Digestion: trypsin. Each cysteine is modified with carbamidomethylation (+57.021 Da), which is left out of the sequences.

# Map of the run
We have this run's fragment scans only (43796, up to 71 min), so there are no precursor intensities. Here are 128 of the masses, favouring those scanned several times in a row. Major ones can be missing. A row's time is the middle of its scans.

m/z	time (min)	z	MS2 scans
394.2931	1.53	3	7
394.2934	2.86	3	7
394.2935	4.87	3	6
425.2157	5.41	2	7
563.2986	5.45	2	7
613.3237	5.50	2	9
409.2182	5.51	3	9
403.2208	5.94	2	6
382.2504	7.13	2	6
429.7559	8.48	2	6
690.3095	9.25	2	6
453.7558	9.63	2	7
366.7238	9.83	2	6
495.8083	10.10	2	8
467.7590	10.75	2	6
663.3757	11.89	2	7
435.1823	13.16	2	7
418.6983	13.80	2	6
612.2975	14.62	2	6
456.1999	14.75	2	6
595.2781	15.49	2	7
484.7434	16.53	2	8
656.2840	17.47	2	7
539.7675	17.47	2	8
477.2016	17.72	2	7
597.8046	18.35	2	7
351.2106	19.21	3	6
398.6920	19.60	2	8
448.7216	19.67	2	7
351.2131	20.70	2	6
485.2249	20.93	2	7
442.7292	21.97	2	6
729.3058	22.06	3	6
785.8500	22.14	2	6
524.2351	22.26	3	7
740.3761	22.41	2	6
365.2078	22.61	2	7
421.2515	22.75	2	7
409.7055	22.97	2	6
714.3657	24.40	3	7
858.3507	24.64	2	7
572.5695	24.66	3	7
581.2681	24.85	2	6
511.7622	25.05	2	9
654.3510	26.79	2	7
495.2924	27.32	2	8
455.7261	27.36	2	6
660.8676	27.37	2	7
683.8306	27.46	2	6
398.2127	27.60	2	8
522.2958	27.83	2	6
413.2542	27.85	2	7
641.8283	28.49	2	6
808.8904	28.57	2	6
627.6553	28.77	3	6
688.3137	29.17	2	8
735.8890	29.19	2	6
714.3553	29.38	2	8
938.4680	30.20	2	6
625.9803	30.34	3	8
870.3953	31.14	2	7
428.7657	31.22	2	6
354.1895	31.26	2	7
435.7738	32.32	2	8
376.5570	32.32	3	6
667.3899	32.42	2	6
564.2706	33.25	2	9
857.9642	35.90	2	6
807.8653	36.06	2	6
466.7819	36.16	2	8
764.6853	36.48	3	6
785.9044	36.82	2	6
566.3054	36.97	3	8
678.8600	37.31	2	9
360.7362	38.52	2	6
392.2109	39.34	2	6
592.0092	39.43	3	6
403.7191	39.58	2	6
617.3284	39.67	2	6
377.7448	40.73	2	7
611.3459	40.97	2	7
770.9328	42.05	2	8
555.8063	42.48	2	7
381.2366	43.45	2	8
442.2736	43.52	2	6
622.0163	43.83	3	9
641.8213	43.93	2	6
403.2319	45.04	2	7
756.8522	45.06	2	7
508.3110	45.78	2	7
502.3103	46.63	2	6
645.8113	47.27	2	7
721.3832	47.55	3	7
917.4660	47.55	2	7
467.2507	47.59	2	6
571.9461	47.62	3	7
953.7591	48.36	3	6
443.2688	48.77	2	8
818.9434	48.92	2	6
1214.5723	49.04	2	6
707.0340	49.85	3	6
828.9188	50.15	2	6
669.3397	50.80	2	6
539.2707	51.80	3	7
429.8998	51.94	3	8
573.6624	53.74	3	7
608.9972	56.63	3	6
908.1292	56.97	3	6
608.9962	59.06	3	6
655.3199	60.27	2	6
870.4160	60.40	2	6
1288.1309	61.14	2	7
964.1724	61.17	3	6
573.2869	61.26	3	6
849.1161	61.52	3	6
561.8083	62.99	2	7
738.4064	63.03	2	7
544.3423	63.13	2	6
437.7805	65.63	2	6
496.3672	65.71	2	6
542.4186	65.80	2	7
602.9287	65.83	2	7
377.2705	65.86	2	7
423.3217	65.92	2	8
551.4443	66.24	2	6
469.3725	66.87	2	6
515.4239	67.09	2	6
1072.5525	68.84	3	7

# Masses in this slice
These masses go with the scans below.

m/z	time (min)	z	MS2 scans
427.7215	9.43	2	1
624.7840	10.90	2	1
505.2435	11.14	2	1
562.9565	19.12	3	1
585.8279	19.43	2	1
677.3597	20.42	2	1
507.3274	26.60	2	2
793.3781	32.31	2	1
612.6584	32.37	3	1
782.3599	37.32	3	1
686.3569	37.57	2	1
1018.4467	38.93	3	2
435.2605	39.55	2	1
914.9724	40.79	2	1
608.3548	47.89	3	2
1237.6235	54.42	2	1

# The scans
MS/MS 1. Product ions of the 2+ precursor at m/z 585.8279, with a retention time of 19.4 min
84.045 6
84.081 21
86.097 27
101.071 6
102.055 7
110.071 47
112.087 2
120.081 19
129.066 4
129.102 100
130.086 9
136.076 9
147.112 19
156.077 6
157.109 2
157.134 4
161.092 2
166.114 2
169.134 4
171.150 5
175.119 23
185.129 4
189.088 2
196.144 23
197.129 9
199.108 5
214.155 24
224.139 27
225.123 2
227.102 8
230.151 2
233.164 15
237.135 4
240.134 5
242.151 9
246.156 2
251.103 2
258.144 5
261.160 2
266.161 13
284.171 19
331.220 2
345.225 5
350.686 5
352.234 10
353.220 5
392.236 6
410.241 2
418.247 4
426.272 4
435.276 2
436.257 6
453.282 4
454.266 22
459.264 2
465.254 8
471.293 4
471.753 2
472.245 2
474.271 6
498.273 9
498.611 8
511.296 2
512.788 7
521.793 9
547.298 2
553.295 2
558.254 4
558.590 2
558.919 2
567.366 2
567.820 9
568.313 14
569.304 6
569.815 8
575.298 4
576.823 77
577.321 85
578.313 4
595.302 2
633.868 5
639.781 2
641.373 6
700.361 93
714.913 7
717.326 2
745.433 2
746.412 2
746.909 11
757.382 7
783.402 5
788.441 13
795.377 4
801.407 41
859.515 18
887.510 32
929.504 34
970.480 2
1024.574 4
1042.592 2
Sequences that fit:
1. QLKTPEEVAR 99%
Marked peaks: 84.045 imm. E-H2O, 84.081 imm. K-NH3, 86.097 imm. L/I, 101.071 a1, 102.055 imm. E, 112.087 imm. R-NH3, 157.109 y1-H2O, 175.119 y1, 199.108 int. TP, 214.155 a2, 224.139 b2-H2O, 225.123 b2-NH3, 227.102 int. PE, 230.151 int. KT, 242.151 b2, 246.156 y2, 345.225 y3, 350.686 y6^2+, 352.234 b3-H2O, 353.220 b3-NH3, 453.282 b4-H2O, 454.266 b4-NH3, 465.254 y8^2+, 471.293 b4, 474.271 y4, 512.788 y9-H2O^2+, 521.793 y9^2+, 576.823 parent-H2O^2+, 577.321 parent-NH3^2+, 700.361 y6, 783.402 y7-H2O, 801.407 y7, 929.504 y8, 1024.574 y9-H2O, 1042.592 y9

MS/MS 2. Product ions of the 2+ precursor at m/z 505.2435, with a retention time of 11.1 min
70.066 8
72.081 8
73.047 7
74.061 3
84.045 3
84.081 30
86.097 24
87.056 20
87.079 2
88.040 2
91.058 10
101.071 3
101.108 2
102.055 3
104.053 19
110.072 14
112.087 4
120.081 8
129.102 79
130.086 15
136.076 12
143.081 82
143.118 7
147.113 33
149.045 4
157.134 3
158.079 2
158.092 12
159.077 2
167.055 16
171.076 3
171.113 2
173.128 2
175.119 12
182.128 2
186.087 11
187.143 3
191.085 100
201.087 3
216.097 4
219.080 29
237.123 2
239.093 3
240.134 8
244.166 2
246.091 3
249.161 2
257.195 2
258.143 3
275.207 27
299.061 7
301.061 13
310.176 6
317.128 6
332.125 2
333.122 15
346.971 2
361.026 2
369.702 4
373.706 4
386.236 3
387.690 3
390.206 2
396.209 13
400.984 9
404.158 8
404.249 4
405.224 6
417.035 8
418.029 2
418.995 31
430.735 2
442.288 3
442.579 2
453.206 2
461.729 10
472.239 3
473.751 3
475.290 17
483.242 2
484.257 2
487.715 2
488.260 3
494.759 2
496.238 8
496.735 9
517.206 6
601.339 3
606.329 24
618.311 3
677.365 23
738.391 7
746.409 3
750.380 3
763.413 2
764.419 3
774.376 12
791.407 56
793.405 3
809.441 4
Sequences that fit:
1. SMNAMAEKK 99%
Marked peaks: 84.045 imm. E-H2O, 84.081 imm. K-NH3, 87.056 imm. N, 101.108 imm. K, 102.055 imm. E, 104.053 imm. M, 129.102 y1-H2O, 130.086 y1-NH3, 147.113 y1, 158.092 int. NA-CO, 186.087 int. NA, 191.085 a2, 201.087 int. AE, 219.080 b2, 240.134 int. EK-H2O, 246.091 int. MN, 257.195 y2-H2O, 258.143 int. EK, 275.207 y2, 317.128 int. MNA, 332.125 int. MAE, 333.122 b3, 386.236 y3-H2O, 387.690 y7-NH3^2+, 396.209 y7^2+, 404.158 b4, 404.249 y3, 461.729 y8^2+, 475.290 y4, 496.238 parent-H2O^2+, 496.735 parent-NH3^2+, 606.329 y5, 677.365 y6, 774.376 y7-NH3, 791.407 y7

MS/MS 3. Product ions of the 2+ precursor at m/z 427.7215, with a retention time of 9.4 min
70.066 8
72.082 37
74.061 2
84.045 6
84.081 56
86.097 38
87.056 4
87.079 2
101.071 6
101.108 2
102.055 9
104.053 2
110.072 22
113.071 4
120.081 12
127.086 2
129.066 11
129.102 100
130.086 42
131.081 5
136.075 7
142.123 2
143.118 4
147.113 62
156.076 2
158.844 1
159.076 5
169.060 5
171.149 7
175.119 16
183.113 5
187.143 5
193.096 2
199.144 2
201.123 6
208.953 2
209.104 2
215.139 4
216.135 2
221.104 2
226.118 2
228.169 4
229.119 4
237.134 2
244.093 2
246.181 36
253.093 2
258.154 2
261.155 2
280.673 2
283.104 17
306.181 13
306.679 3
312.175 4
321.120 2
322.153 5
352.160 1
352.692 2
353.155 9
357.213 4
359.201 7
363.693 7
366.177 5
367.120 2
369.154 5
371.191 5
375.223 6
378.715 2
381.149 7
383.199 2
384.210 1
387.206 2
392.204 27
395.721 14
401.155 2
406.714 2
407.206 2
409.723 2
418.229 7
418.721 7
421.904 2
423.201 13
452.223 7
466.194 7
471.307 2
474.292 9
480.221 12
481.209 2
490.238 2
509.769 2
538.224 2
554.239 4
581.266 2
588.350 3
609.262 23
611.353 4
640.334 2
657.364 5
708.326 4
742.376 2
Sequences that fit:
1. AGDHVEVK 99%
Marked peaks: 72.082 imm. V, 84.045 imm. E-H2O, 84.081 imm. K-NH3, 101.071 a2, 101.108 imm. K, 102.055 imm. E, 110.072 imm. H, 129.066 b2, 129.102 y1-H2O, 130.086 y1-NH3, 147.113 y1, 201.123 int. VE-CO, 228.169 y2-H2O, 229.119 int. VE, 237.134 int. HV, 244.093 b3, 246.181 y2, 253.093 int. DH, 306.181 y5^2+, 352.160 int. DHV, 353.155 a4, 357.213 y3-H2O, 363.693 y6^2+, 366.177 int. HVE, 375.223 y3, 381.149 b4, 383.199 y7-H2O^2+, 392.204 y7^2+, 418.721 parent-H2O^2+, 452.223 a5, 474.292 y4, 480.221 b5, 581.266 a6, 609.262 b6, 611.353 y5, 708.326 b7

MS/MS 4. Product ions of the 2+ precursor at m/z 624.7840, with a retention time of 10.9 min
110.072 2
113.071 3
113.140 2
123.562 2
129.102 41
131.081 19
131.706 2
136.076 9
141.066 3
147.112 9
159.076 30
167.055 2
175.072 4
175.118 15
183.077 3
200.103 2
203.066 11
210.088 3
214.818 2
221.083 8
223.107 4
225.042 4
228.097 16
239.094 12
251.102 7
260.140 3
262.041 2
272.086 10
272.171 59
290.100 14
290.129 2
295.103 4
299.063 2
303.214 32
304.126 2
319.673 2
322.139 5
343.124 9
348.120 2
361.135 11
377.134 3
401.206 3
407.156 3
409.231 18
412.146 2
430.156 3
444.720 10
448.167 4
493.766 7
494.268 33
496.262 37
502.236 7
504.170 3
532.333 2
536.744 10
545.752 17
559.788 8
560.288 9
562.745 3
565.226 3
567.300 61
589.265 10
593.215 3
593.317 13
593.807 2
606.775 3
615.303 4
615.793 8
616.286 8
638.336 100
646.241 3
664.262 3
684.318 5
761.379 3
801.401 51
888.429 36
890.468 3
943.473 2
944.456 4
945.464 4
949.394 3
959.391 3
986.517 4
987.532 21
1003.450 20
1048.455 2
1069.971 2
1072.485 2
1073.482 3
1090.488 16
Sequences that fit:
1. ASSDSYAAAH[+15.9949]PR 30%
Marked peaks: 110.072 imm. H, 131.081 a2, 136.076 imm. Y, 141.066 b2-H2O, 159.076 b2, 175.072 int. SS, 175.118 y1, 203.066 int. SD, 223.107 int. SY-CO, 228.097 b3-H2O, 251.102 int. SY, 272.086 int. SSD-H2O, 272.171 y2, 290.100 int. SSD, 304.126 int. SYA-H2O, 319.673 y6^2+, 322.139 int. SYA, 343.124 b4-H2O, 361.135 b4, 401.206 y7^2+, 430.156 b5-H2O, 444.720 y8^2+, 448.167 b5, 496.262 y4, 502.236 y9^2+, 536.744 y10-H2O^2+, 545.752 y10^2+, 567.300 y5, 589.265 y11^2+, 593.215 b6-H2O, 638.336 y6, 664.262 b7-H2O, 801.401 y7, 888.429 y8, 959.391 b10-H2O, 1003.450 y9, 1072.485 y10-H2O, 1073.482 y10-H2O M+1, 1090.488 y10

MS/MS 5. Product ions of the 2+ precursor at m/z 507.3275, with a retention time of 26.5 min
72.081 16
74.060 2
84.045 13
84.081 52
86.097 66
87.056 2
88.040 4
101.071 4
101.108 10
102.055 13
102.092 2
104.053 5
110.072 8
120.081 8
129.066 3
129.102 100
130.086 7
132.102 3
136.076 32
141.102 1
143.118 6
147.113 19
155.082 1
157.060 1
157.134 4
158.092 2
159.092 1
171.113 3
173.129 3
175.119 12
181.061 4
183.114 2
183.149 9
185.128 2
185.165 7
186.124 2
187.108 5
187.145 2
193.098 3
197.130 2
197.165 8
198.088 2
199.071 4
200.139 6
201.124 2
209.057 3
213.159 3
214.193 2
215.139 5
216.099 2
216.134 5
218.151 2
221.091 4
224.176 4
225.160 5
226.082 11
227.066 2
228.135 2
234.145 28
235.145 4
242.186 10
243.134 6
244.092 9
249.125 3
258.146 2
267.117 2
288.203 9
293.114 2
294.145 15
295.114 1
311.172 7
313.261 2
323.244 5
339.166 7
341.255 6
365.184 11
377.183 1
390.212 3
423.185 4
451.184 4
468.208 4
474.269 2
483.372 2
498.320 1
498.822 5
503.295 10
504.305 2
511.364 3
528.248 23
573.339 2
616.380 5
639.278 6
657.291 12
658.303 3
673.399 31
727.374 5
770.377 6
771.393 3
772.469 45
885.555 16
Sequences that fit:
1. KLVGIITNR 99%
Marked peaks: 72.081 imm. V, 74.060 imm. T, 84.081 imm. K-NH3, 86.097 imm. L/I, 87.056 imm. N, 101.108 a1, 158.092 y1-NH3, 175.119 y1, 214.193 a2, 224.176 b2-H2O, 225.160 b2-NH3, 242.186 b2, 313.261 a3, 323.244 b3-H2O, 341.255 b3, 390.212 y3, 498.320 parent-H2O^2+, 498.822 parent-NH3^2+, 503.295 y4, 511.364 b5, 616.380 y5, 673.399 y6, 772.469 y7, 885.555 y8

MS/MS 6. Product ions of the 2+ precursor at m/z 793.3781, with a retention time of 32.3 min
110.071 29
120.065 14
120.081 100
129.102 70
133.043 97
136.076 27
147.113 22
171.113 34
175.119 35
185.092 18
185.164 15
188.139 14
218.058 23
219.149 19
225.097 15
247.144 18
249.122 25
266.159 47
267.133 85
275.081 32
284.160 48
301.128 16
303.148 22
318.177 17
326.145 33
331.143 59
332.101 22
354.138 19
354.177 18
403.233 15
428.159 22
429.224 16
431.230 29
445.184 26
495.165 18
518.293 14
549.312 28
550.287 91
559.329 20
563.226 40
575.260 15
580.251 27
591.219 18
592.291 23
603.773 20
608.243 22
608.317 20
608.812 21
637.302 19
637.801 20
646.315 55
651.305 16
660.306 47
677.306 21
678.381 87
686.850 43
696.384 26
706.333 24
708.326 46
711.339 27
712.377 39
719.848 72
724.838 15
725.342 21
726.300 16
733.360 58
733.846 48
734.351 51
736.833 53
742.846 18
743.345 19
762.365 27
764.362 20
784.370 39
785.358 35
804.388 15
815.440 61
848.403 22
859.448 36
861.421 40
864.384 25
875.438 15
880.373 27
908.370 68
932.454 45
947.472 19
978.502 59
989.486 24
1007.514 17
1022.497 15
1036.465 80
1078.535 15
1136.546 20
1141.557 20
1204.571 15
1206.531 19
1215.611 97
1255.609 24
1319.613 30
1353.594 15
Sequences that fit:
1. LGCNYYHKPSVFT 99%
Marked peaks: 110.071 imm. H, 120.065 y1, 120.081 imm. F, 133.043 imm. C(cam), 136.076 imm. Y, 171.113 b2, 249.122 y2-H2O, 267.133 y2, 284.160 int. PSV, 303.148 a3, 331.143 b3, 332.101 int. GCN, 428.159 b4-NH3, 429.224 int. YHK, 431.230 int. PSVF, 445.184 b4, 495.165 int. GCNY, 550.287 y5, 580.251 a5, 591.219 b5-NH3, 592.291 int. YYHK, 608.243 b5, 651.305 b11-H2O^2+, 660.306 b11^2+, 678.381 y6, 708.326 y11^2+, 724.838 b12-H2O^2+, 725.342 b12-NH3^2+, 733.846 b12^2+, 734.351 b12^2+ M+1, 736.833 y12^2+, 784.370 parent-H2O^2+, 815.440 y7, 880.373 a7, 908.370 b7, 978.502 y8, 1036.465 b8, 1141.557 y9, 1255.609 y10, 1319.613 b11

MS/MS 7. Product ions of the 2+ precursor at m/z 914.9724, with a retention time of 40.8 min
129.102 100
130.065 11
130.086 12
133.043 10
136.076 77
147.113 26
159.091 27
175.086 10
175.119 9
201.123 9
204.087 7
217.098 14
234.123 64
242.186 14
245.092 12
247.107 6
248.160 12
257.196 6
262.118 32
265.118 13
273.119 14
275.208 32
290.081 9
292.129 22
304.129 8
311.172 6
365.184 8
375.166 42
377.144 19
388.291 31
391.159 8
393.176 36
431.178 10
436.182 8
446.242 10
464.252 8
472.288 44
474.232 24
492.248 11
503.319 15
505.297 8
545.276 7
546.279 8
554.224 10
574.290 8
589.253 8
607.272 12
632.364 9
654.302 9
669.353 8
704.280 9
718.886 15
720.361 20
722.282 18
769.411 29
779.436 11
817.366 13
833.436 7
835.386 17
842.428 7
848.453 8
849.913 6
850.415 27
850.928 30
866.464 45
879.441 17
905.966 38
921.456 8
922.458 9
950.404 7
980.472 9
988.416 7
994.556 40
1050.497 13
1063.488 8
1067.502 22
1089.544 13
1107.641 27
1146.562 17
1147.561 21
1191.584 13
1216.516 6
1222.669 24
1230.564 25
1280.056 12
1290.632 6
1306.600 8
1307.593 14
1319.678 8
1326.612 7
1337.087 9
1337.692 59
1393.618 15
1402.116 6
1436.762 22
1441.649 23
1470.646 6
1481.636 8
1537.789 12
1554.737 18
Sequences that fit:
1. AGYTLDDIKSFDDLKK 99%
Marked peaks: 129.102 y1-H2O, 130.086 y1-NH3, 136.076 imm. Y, 147.113 y1, 257.196 y2-H2O, 275.208 y2, 292.129 b3, 365.184 a4, 375.166 b4-H2O, 388.291 y3, 393.176 b4, 503.319 y4, 718.886 y12^2+, 769.411 y13^2+, 842.428 y14-NH3^2+, 879.441 y15^2+, 905.966 parent-H2O^2+, 1326.612 b12, 1436.762 y12, 1441.649 b13, 1554.737 b14

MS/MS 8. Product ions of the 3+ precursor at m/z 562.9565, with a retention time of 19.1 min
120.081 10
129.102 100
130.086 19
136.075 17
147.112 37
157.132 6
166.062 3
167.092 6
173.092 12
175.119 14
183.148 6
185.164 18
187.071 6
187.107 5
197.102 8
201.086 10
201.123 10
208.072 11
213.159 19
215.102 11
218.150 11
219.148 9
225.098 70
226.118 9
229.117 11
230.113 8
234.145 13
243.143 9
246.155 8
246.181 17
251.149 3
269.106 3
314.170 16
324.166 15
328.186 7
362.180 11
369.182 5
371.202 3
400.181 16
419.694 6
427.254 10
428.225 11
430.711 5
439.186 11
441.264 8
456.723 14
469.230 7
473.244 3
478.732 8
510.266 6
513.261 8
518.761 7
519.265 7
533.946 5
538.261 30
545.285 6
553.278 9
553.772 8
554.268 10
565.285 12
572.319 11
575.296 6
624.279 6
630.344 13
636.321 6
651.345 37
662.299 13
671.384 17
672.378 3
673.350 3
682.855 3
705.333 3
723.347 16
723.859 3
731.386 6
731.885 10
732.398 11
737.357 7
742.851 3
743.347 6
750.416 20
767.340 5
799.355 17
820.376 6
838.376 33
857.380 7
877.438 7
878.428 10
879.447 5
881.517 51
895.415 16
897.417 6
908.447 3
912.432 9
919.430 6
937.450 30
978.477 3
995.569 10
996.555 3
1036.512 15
Sequences that fit:
1. SHVDVIVVDSAHGHSK 99%
Marked peaks: 129.102 y1-H2O, 130.086 y1-NH3, 147.112 y1, 197.102 a2, 225.098 b2, 234.145 y2, 314.170 int. VDV, 324.166 b3, 328.186 int. DVI, 362.180 y7^2+, 371.202 y3, 419.694 y8^2+, 427.254 int. VDVI, 428.225 y4, 439.186 b4, 469.230 y9^2+, 510.266 a5, 518.761 y10^2+, 519.265 y10^2+ M+1, 533.946 y15^3+, 538.261 b5, 565.285 y5, 575.296 y11^2+, 636.321 y6, 651.345 b6, 673.350 y13-H2O^2+, 705.333 y7-H2O, 723.347 y7, 731.885 y14^2+, 732.398 b7-H2O, 750.416 b7, 820.376 y8-H2O, 838.376 y8, 919.430 y9-H2O, 937.450 y9, 1036.512 y10

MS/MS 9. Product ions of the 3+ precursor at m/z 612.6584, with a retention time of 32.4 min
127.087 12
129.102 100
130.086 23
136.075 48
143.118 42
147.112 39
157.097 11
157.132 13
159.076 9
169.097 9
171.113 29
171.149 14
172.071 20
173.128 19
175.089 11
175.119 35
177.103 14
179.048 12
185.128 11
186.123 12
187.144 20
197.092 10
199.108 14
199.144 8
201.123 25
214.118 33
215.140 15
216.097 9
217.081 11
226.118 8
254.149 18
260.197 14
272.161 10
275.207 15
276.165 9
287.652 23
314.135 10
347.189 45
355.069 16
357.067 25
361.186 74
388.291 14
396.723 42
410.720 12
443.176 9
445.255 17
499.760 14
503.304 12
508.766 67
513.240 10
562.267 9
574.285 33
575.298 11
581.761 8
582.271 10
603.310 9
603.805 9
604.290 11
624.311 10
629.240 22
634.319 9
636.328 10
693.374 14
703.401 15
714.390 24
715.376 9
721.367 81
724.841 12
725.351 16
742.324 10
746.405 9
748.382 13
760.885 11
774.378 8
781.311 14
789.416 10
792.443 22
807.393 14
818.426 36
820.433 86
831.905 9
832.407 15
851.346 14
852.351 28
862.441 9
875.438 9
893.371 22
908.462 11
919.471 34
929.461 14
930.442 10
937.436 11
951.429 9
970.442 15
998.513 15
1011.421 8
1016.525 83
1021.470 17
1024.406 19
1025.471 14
Sequences that fit:
1. PPLHEFVPTDEADIKK 99%
Marked peaks: 129.102 y1-H2O, 130.086 y1-NH3, 147.112 y1, 177.103 b2-H2O, 275.207 y2, 287.652 b5^2+, 314.135 int. PTD, 361.186 b6^2+, 388.291 y3, 410.720 b7^2+, 443.176 int. PTDE, 445.255 b4, 499.760 y9-H2O^2+, 508.766 y9^2+, 624.311 int. PLHEF, 629.240 int. PTDEAD, 693.374 a6, 703.401 y6, 721.367 b6, 724.841 b13^2+, 792.443 a7, 818.426 y7, 820.433 b7, 919.471 y8, 998.513 y9-H2O, 1016.525 y9

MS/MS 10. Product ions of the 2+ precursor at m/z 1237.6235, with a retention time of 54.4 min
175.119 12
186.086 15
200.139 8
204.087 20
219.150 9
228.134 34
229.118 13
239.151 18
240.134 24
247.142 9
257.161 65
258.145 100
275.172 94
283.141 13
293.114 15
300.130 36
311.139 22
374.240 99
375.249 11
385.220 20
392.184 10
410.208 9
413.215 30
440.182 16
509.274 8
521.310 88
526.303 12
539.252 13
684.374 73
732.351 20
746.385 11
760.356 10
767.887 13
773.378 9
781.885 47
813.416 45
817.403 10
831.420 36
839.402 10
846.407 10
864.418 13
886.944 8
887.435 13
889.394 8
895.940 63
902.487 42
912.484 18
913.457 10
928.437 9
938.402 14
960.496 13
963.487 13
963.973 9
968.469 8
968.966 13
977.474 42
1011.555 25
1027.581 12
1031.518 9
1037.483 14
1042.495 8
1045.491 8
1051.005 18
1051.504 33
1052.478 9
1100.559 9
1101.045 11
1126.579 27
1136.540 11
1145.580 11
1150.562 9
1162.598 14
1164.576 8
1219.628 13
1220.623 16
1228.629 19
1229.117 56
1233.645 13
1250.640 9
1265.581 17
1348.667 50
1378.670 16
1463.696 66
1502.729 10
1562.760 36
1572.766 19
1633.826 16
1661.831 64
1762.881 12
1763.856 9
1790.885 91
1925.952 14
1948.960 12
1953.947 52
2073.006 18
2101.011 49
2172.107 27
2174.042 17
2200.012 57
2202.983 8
Sequences that fit:
1. GQNILGYRPYADDVVEYFVQK 99%
Marked peaks: 186.086 b2, 200.139 int. NI-CO, 228.134 int. NI, 229.118 int. VE, 257.161 y2-H2O, 258.145 y2-NH3, 275.172 y2, 293.114 int. EY, 300.130 b3, 311.139 int. YF, 374.240 y3, 385.220 a4, 392.184 int. VEY, 410.208 int. YFV, 413.215 b4, 440.182 int. EYF, 509.274 b5-NH3, 521.310 y4, 526.303 b5, 539.252 int. VEYF, 684.374 y5, 732.351 b13^2+, 746.385 b7, 773.378 b14-NH3^2+, 781.885 b14^2+, 813.416 y6, 831.420 b15^2+, 886.944 b16-H2O^2+, 887.435 b16-NH3^2+, 895.940 b16^2+, 902.487 b8, 912.484 y7, 968.469 b17-H2O^2+, 968.966 b17-NH3^2+, 977.474 b17^2+, 1011.555 y8, 1031.518 y17^2+, 1042.495 b18-NH3^2+, 1051.005 b18^2+, 1051.504 b18^2+ M+1, 1126.579 y9, 1145.580 b10-NH3, 1162.598 b10, 1164.576 b20^2+, 1228.629 parent-H2O^2+, 1229.117 parent-NH3^2+, 1233.645 b11, 1348.667 b12, 1463.696 b13, 1562.760 b14, 1572.766 y13, 1661.831 b15, 1762.881 a16, 1790.885 b16, 1925.952 a17, 1948.960 y16, 1953.947 b17, 2073.006 a18, 2101.011 b18

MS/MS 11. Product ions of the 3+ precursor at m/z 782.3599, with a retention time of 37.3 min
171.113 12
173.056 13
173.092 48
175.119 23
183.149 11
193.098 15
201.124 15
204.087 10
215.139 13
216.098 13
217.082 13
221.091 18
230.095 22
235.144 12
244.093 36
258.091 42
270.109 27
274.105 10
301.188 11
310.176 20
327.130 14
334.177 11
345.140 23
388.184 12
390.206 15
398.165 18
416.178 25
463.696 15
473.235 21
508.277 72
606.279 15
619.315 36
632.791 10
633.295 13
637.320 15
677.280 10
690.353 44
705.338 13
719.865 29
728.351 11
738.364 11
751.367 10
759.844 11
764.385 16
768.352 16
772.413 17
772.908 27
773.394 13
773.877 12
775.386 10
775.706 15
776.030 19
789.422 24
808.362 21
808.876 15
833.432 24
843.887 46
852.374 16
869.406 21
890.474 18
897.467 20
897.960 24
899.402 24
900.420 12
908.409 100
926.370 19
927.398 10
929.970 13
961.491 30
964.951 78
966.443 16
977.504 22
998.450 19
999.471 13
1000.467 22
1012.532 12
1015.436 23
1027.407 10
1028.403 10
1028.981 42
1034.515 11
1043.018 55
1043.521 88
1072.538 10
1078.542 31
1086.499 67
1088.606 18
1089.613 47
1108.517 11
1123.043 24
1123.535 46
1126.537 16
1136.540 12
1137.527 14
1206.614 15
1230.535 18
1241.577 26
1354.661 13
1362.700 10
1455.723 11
Sequences that fit:
1. ATDGAIEACTIDKETMEPTYK as its M+1 isotope 99%
Marked peaks: 173.092 b2, 244.093 int. DGA, 270.109 b3-H2O, 274.105 int. TDG, 310.176 y2, 327.130 b4-H2O, 345.140 b4, 388.184 a5, 398.165 b5-H2O, 416.178 b5, 508.277 y4, 619.315 y5-H2O, 637.320 y5, 728.351 y12^2+, 768.352 y6, 776.030 parent-H2O^3+, 808.362 y13^2+, 843.887 y14^2+, 852.374 y7-NH3, 869.406 y7, 899.402 y15-H2O^2+, 908.409 y15^2+, 964.951 y16^2+, 998.450 y8, 1000.467 y17^2+, 1028.981 y18^2+, 1086.499 y19^2+, 1126.537 y9, 1241.577 y10, 1354.661 y11

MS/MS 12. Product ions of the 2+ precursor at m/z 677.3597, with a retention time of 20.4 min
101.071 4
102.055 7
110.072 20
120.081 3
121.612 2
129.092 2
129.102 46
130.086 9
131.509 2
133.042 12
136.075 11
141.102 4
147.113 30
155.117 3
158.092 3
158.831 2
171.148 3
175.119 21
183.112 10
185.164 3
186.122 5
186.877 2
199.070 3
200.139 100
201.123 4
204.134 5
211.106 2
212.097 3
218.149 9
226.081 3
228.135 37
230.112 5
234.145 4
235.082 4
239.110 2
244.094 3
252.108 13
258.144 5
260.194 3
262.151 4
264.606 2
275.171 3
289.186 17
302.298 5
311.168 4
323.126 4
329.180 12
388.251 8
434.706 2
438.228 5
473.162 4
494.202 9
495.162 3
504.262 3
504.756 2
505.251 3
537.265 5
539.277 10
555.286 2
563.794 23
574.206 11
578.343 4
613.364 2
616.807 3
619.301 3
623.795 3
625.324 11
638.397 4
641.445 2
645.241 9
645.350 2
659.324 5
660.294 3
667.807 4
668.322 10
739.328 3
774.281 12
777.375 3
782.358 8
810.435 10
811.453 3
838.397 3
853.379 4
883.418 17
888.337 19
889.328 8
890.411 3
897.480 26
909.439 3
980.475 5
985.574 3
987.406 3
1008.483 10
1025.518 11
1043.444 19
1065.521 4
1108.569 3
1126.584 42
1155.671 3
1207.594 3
Sequences that fit:
1. NITQSGDHIVAAK 99%
Marked peaks: 101.071 imm. Q, 110.072 imm. H, 129.102 y1-H2O, 130.086 y1-NH3, 147.113 y1, 200.139 a2, 201.123 y2-NH3, 211.106 b2-NH3, 218.149 y2, 228.135 b2, 230.112 int. TQ, 289.186 y3, 311.168 b3-H2O, 329.180 b3, 388.251 y4, 504.262 y10-H2O^2+, 504.756 y10-NH3^2+, 555.286 y11-NH3^2+, 563.794 y11^2+, 638.397 y6, 810.435 y8, 853.379 b8, 897.480 y9, 1025.518 y10, 1065.521 b10, 1108.569 y11-H2O, 1126.584 y11, 1207.594 b12

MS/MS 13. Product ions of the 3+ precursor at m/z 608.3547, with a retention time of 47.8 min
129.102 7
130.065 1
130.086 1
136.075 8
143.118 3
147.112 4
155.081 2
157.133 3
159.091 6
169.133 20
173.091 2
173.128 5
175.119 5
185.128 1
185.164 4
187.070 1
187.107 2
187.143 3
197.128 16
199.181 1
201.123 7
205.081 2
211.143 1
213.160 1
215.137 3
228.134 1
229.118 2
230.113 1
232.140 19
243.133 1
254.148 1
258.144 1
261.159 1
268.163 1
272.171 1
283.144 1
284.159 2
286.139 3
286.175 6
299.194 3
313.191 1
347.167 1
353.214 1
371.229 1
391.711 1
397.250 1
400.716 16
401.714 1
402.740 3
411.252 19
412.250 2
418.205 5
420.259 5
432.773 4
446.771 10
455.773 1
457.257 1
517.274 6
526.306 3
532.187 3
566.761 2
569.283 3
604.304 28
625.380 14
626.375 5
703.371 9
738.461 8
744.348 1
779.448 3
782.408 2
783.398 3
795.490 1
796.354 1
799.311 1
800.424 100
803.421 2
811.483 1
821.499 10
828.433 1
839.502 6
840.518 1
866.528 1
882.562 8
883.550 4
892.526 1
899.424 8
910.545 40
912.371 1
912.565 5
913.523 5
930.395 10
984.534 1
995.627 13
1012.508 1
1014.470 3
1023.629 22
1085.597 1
Sequences that fit:
1. VRVNGVLTALPVSVADGR 99%
Marked peaks: 155.081 int. TA-H2O, 157.133 int. AL-CO, 169.133 int. PV-CO, 173.091 int. TA, 175.119 y1, 185.128 int. AL, 185.164 int. VL-CO, 187.070 int. AD, 187.107 int. VS, 187.143 int. LT-CO, 197.128 int. PV, 211.143 int. LP, 213.160 int. VL, 215.137 int. LT, 232.140 y2, 258.144 int. SVA, 268.163 int. LTA-H2O, 284.159 int. PVS, 286.139 int. VAD, 286.175 int. LTA, 313.191 b6^2+, 347.167 y3, 371.229 int. GVLT, 391.711 y8-H2O^2+, 400.716 y8^2+, 411.252 b8-H2O^2+, 418.205 y4, 420.259 b8^2+, 446.771 b9-H2O^2+, 455.773 b9^2+, 457.257 y9^2+, 517.274 y5, 526.306 b5, 604.304 y6, 625.380 b6, 703.371 y7, 738.461 b7, 782.408 y8-H2O, 783.398 y8-NH3, 800.424 y8, 821.499 b8-H2O, 839.502 b8, 892.526 b9-H2O, 910.545 b9, 984.534 y10, 1023.629 b10, 1085.597 y11

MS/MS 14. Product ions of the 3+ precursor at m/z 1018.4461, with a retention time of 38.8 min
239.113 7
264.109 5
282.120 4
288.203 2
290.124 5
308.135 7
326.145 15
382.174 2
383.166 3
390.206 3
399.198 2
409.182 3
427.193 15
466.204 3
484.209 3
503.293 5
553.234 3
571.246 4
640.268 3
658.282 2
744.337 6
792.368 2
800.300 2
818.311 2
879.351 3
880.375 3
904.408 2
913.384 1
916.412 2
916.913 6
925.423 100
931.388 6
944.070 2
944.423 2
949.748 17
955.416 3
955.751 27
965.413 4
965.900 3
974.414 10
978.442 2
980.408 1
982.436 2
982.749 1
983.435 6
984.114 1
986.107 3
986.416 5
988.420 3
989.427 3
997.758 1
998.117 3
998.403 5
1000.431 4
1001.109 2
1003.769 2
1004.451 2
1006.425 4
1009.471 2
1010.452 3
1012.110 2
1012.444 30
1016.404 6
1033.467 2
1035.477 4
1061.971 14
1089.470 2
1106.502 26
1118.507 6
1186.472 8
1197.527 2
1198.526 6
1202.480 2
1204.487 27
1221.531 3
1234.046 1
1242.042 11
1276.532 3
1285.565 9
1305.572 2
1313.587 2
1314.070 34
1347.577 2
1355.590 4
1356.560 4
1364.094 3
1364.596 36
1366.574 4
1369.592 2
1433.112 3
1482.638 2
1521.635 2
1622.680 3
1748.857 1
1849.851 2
Sequences that fit:
1. STHTGSSCIGTDPNRNFDAGWCEIGASR 99%
Marked peaks: 239.113 int. TH, 308.135 b3-H2O, 326.145 b3, 383.166 int. HTGS, 390.206 y4, 399.198 a4, 409.182 b4-H2O, 427.193 b4, 466.204 b9^2+, 484.209 b5, 503.293 y5, 553.234 b6-H2O, 571.246 b6, 640.268 b7-H2O, 658.282 b7, 744.337 int. PNRNFD, 792.368 y7, 800.300 b8-H2O, 818.311 b8, 913.384 b9-H2O, 916.412 y16-H2O^2+, 916.913 b17^2+, 925.423 y16^2+, 931.388 b9, 955.751 y26^3+, 965.413 b18-H2O^2+, 965.900 b18-NH3^2+, 974.414 b18^2+, 978.442 y8, 988.420 b10, 989.427 y27^3+, 1012.444 parent-H2O^3+, 1033.467 y18^2+, 1035.477 y9, 1061.971 y19^2+, 1089.470 b11, 1106.502 y10, 1118.507 y20^2+, 1186.472 b12-H2O, 1198.526 y21^2+, 1202.480 b22-H2O^2+, 1204.487 b12, 1221.531 y11, 1242.042 y22^2+, 1276.532 y23-H2O^2+, 1285.565 y23^2+, 1305.572 y24-NH3^2+, 1314.070 y24^2+, 1355.590 y25-H2O^2+, 1364.596 y25^2+, 1433.112 y26^2+, 1482.638 y13, 1849.851 y16

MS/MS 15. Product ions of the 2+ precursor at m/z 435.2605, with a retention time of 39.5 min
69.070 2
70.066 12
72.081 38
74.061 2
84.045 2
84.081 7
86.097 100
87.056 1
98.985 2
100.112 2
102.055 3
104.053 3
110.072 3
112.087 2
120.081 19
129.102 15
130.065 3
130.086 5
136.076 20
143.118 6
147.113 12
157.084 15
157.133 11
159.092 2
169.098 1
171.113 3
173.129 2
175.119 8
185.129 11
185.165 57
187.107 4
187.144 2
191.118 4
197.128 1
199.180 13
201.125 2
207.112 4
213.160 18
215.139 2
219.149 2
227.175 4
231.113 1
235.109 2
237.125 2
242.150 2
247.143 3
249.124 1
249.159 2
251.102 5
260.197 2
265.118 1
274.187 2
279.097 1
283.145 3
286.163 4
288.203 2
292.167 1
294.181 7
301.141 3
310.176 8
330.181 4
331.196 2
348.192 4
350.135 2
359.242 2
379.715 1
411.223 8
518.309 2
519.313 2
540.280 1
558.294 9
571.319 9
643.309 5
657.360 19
Sequences that fit:
1. VIVFTYK 80%
Marked peaks: 72.081 imm. V, 74.061 imm. T, 84.081 imm. K-NH3, 86.097 imm. L/I, 120.081 imm. F, 129.102 y1-H2O, 130.086 y1-NH3, 136.076 imm. Y, 147.113 y1, 185.165 a2, 213.160 b2, 219.149 int. VF-CO, 231.113 int. FT-H2O, 237.125 int. TY-CO, 247.143 int. VF, 249.124 int. FT, 265.118 int. TY, 292.167 y2-H2O, 310.176 y2, 330.181 int. VFT-H2O, 348.192 int. VFT, 411.223 y3, 540.280 y4-H2O, 558.294 y4, 657.360 y5

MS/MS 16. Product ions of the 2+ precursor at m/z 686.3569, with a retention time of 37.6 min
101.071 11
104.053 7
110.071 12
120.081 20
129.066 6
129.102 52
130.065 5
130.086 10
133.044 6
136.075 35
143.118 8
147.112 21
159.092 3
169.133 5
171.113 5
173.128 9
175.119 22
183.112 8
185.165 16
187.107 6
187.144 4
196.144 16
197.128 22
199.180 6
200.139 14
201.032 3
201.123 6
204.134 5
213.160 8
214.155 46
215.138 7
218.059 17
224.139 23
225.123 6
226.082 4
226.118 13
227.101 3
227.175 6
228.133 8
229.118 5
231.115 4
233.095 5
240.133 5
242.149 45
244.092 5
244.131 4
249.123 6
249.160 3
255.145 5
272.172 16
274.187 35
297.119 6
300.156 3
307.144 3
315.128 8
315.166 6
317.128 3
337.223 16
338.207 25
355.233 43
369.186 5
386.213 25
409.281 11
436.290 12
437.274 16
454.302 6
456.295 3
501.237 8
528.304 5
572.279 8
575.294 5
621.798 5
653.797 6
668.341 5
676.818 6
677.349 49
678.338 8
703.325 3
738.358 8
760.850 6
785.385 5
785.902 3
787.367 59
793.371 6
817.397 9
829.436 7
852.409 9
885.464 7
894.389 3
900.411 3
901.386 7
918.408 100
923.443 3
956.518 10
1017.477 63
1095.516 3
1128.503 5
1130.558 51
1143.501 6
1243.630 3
Sequences that fit: unknown

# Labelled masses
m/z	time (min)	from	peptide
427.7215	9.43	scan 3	AGDHVEVK
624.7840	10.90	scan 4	ASSDSYAAAH[+15.9949]PR (only a guess)
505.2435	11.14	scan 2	SMNAMAEKK
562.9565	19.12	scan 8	SHVDVIVVDSAHGHSK
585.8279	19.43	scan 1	QLKTPEEVAR
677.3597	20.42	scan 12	NITQSGDHIVAAK
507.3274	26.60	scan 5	KLVGIITNR
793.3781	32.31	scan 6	LGCNYYHKPSVFT
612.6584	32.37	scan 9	PPLHEFVPTDEADIKK
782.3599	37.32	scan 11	ATDGAIEACTIDKETMEPTYK as its M+1 isotope
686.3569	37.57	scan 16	not assigned
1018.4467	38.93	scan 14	STHTGSSCIGTDPNRNFDAGWCEIGASR
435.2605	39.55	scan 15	VIVFTYK (uncertain)
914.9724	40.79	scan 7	AGYTLDDIKSFDDLKK
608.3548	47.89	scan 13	VRVNGVLTALPVSVADGR
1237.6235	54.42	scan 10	GQNILGYRPYADDVVEYFVQK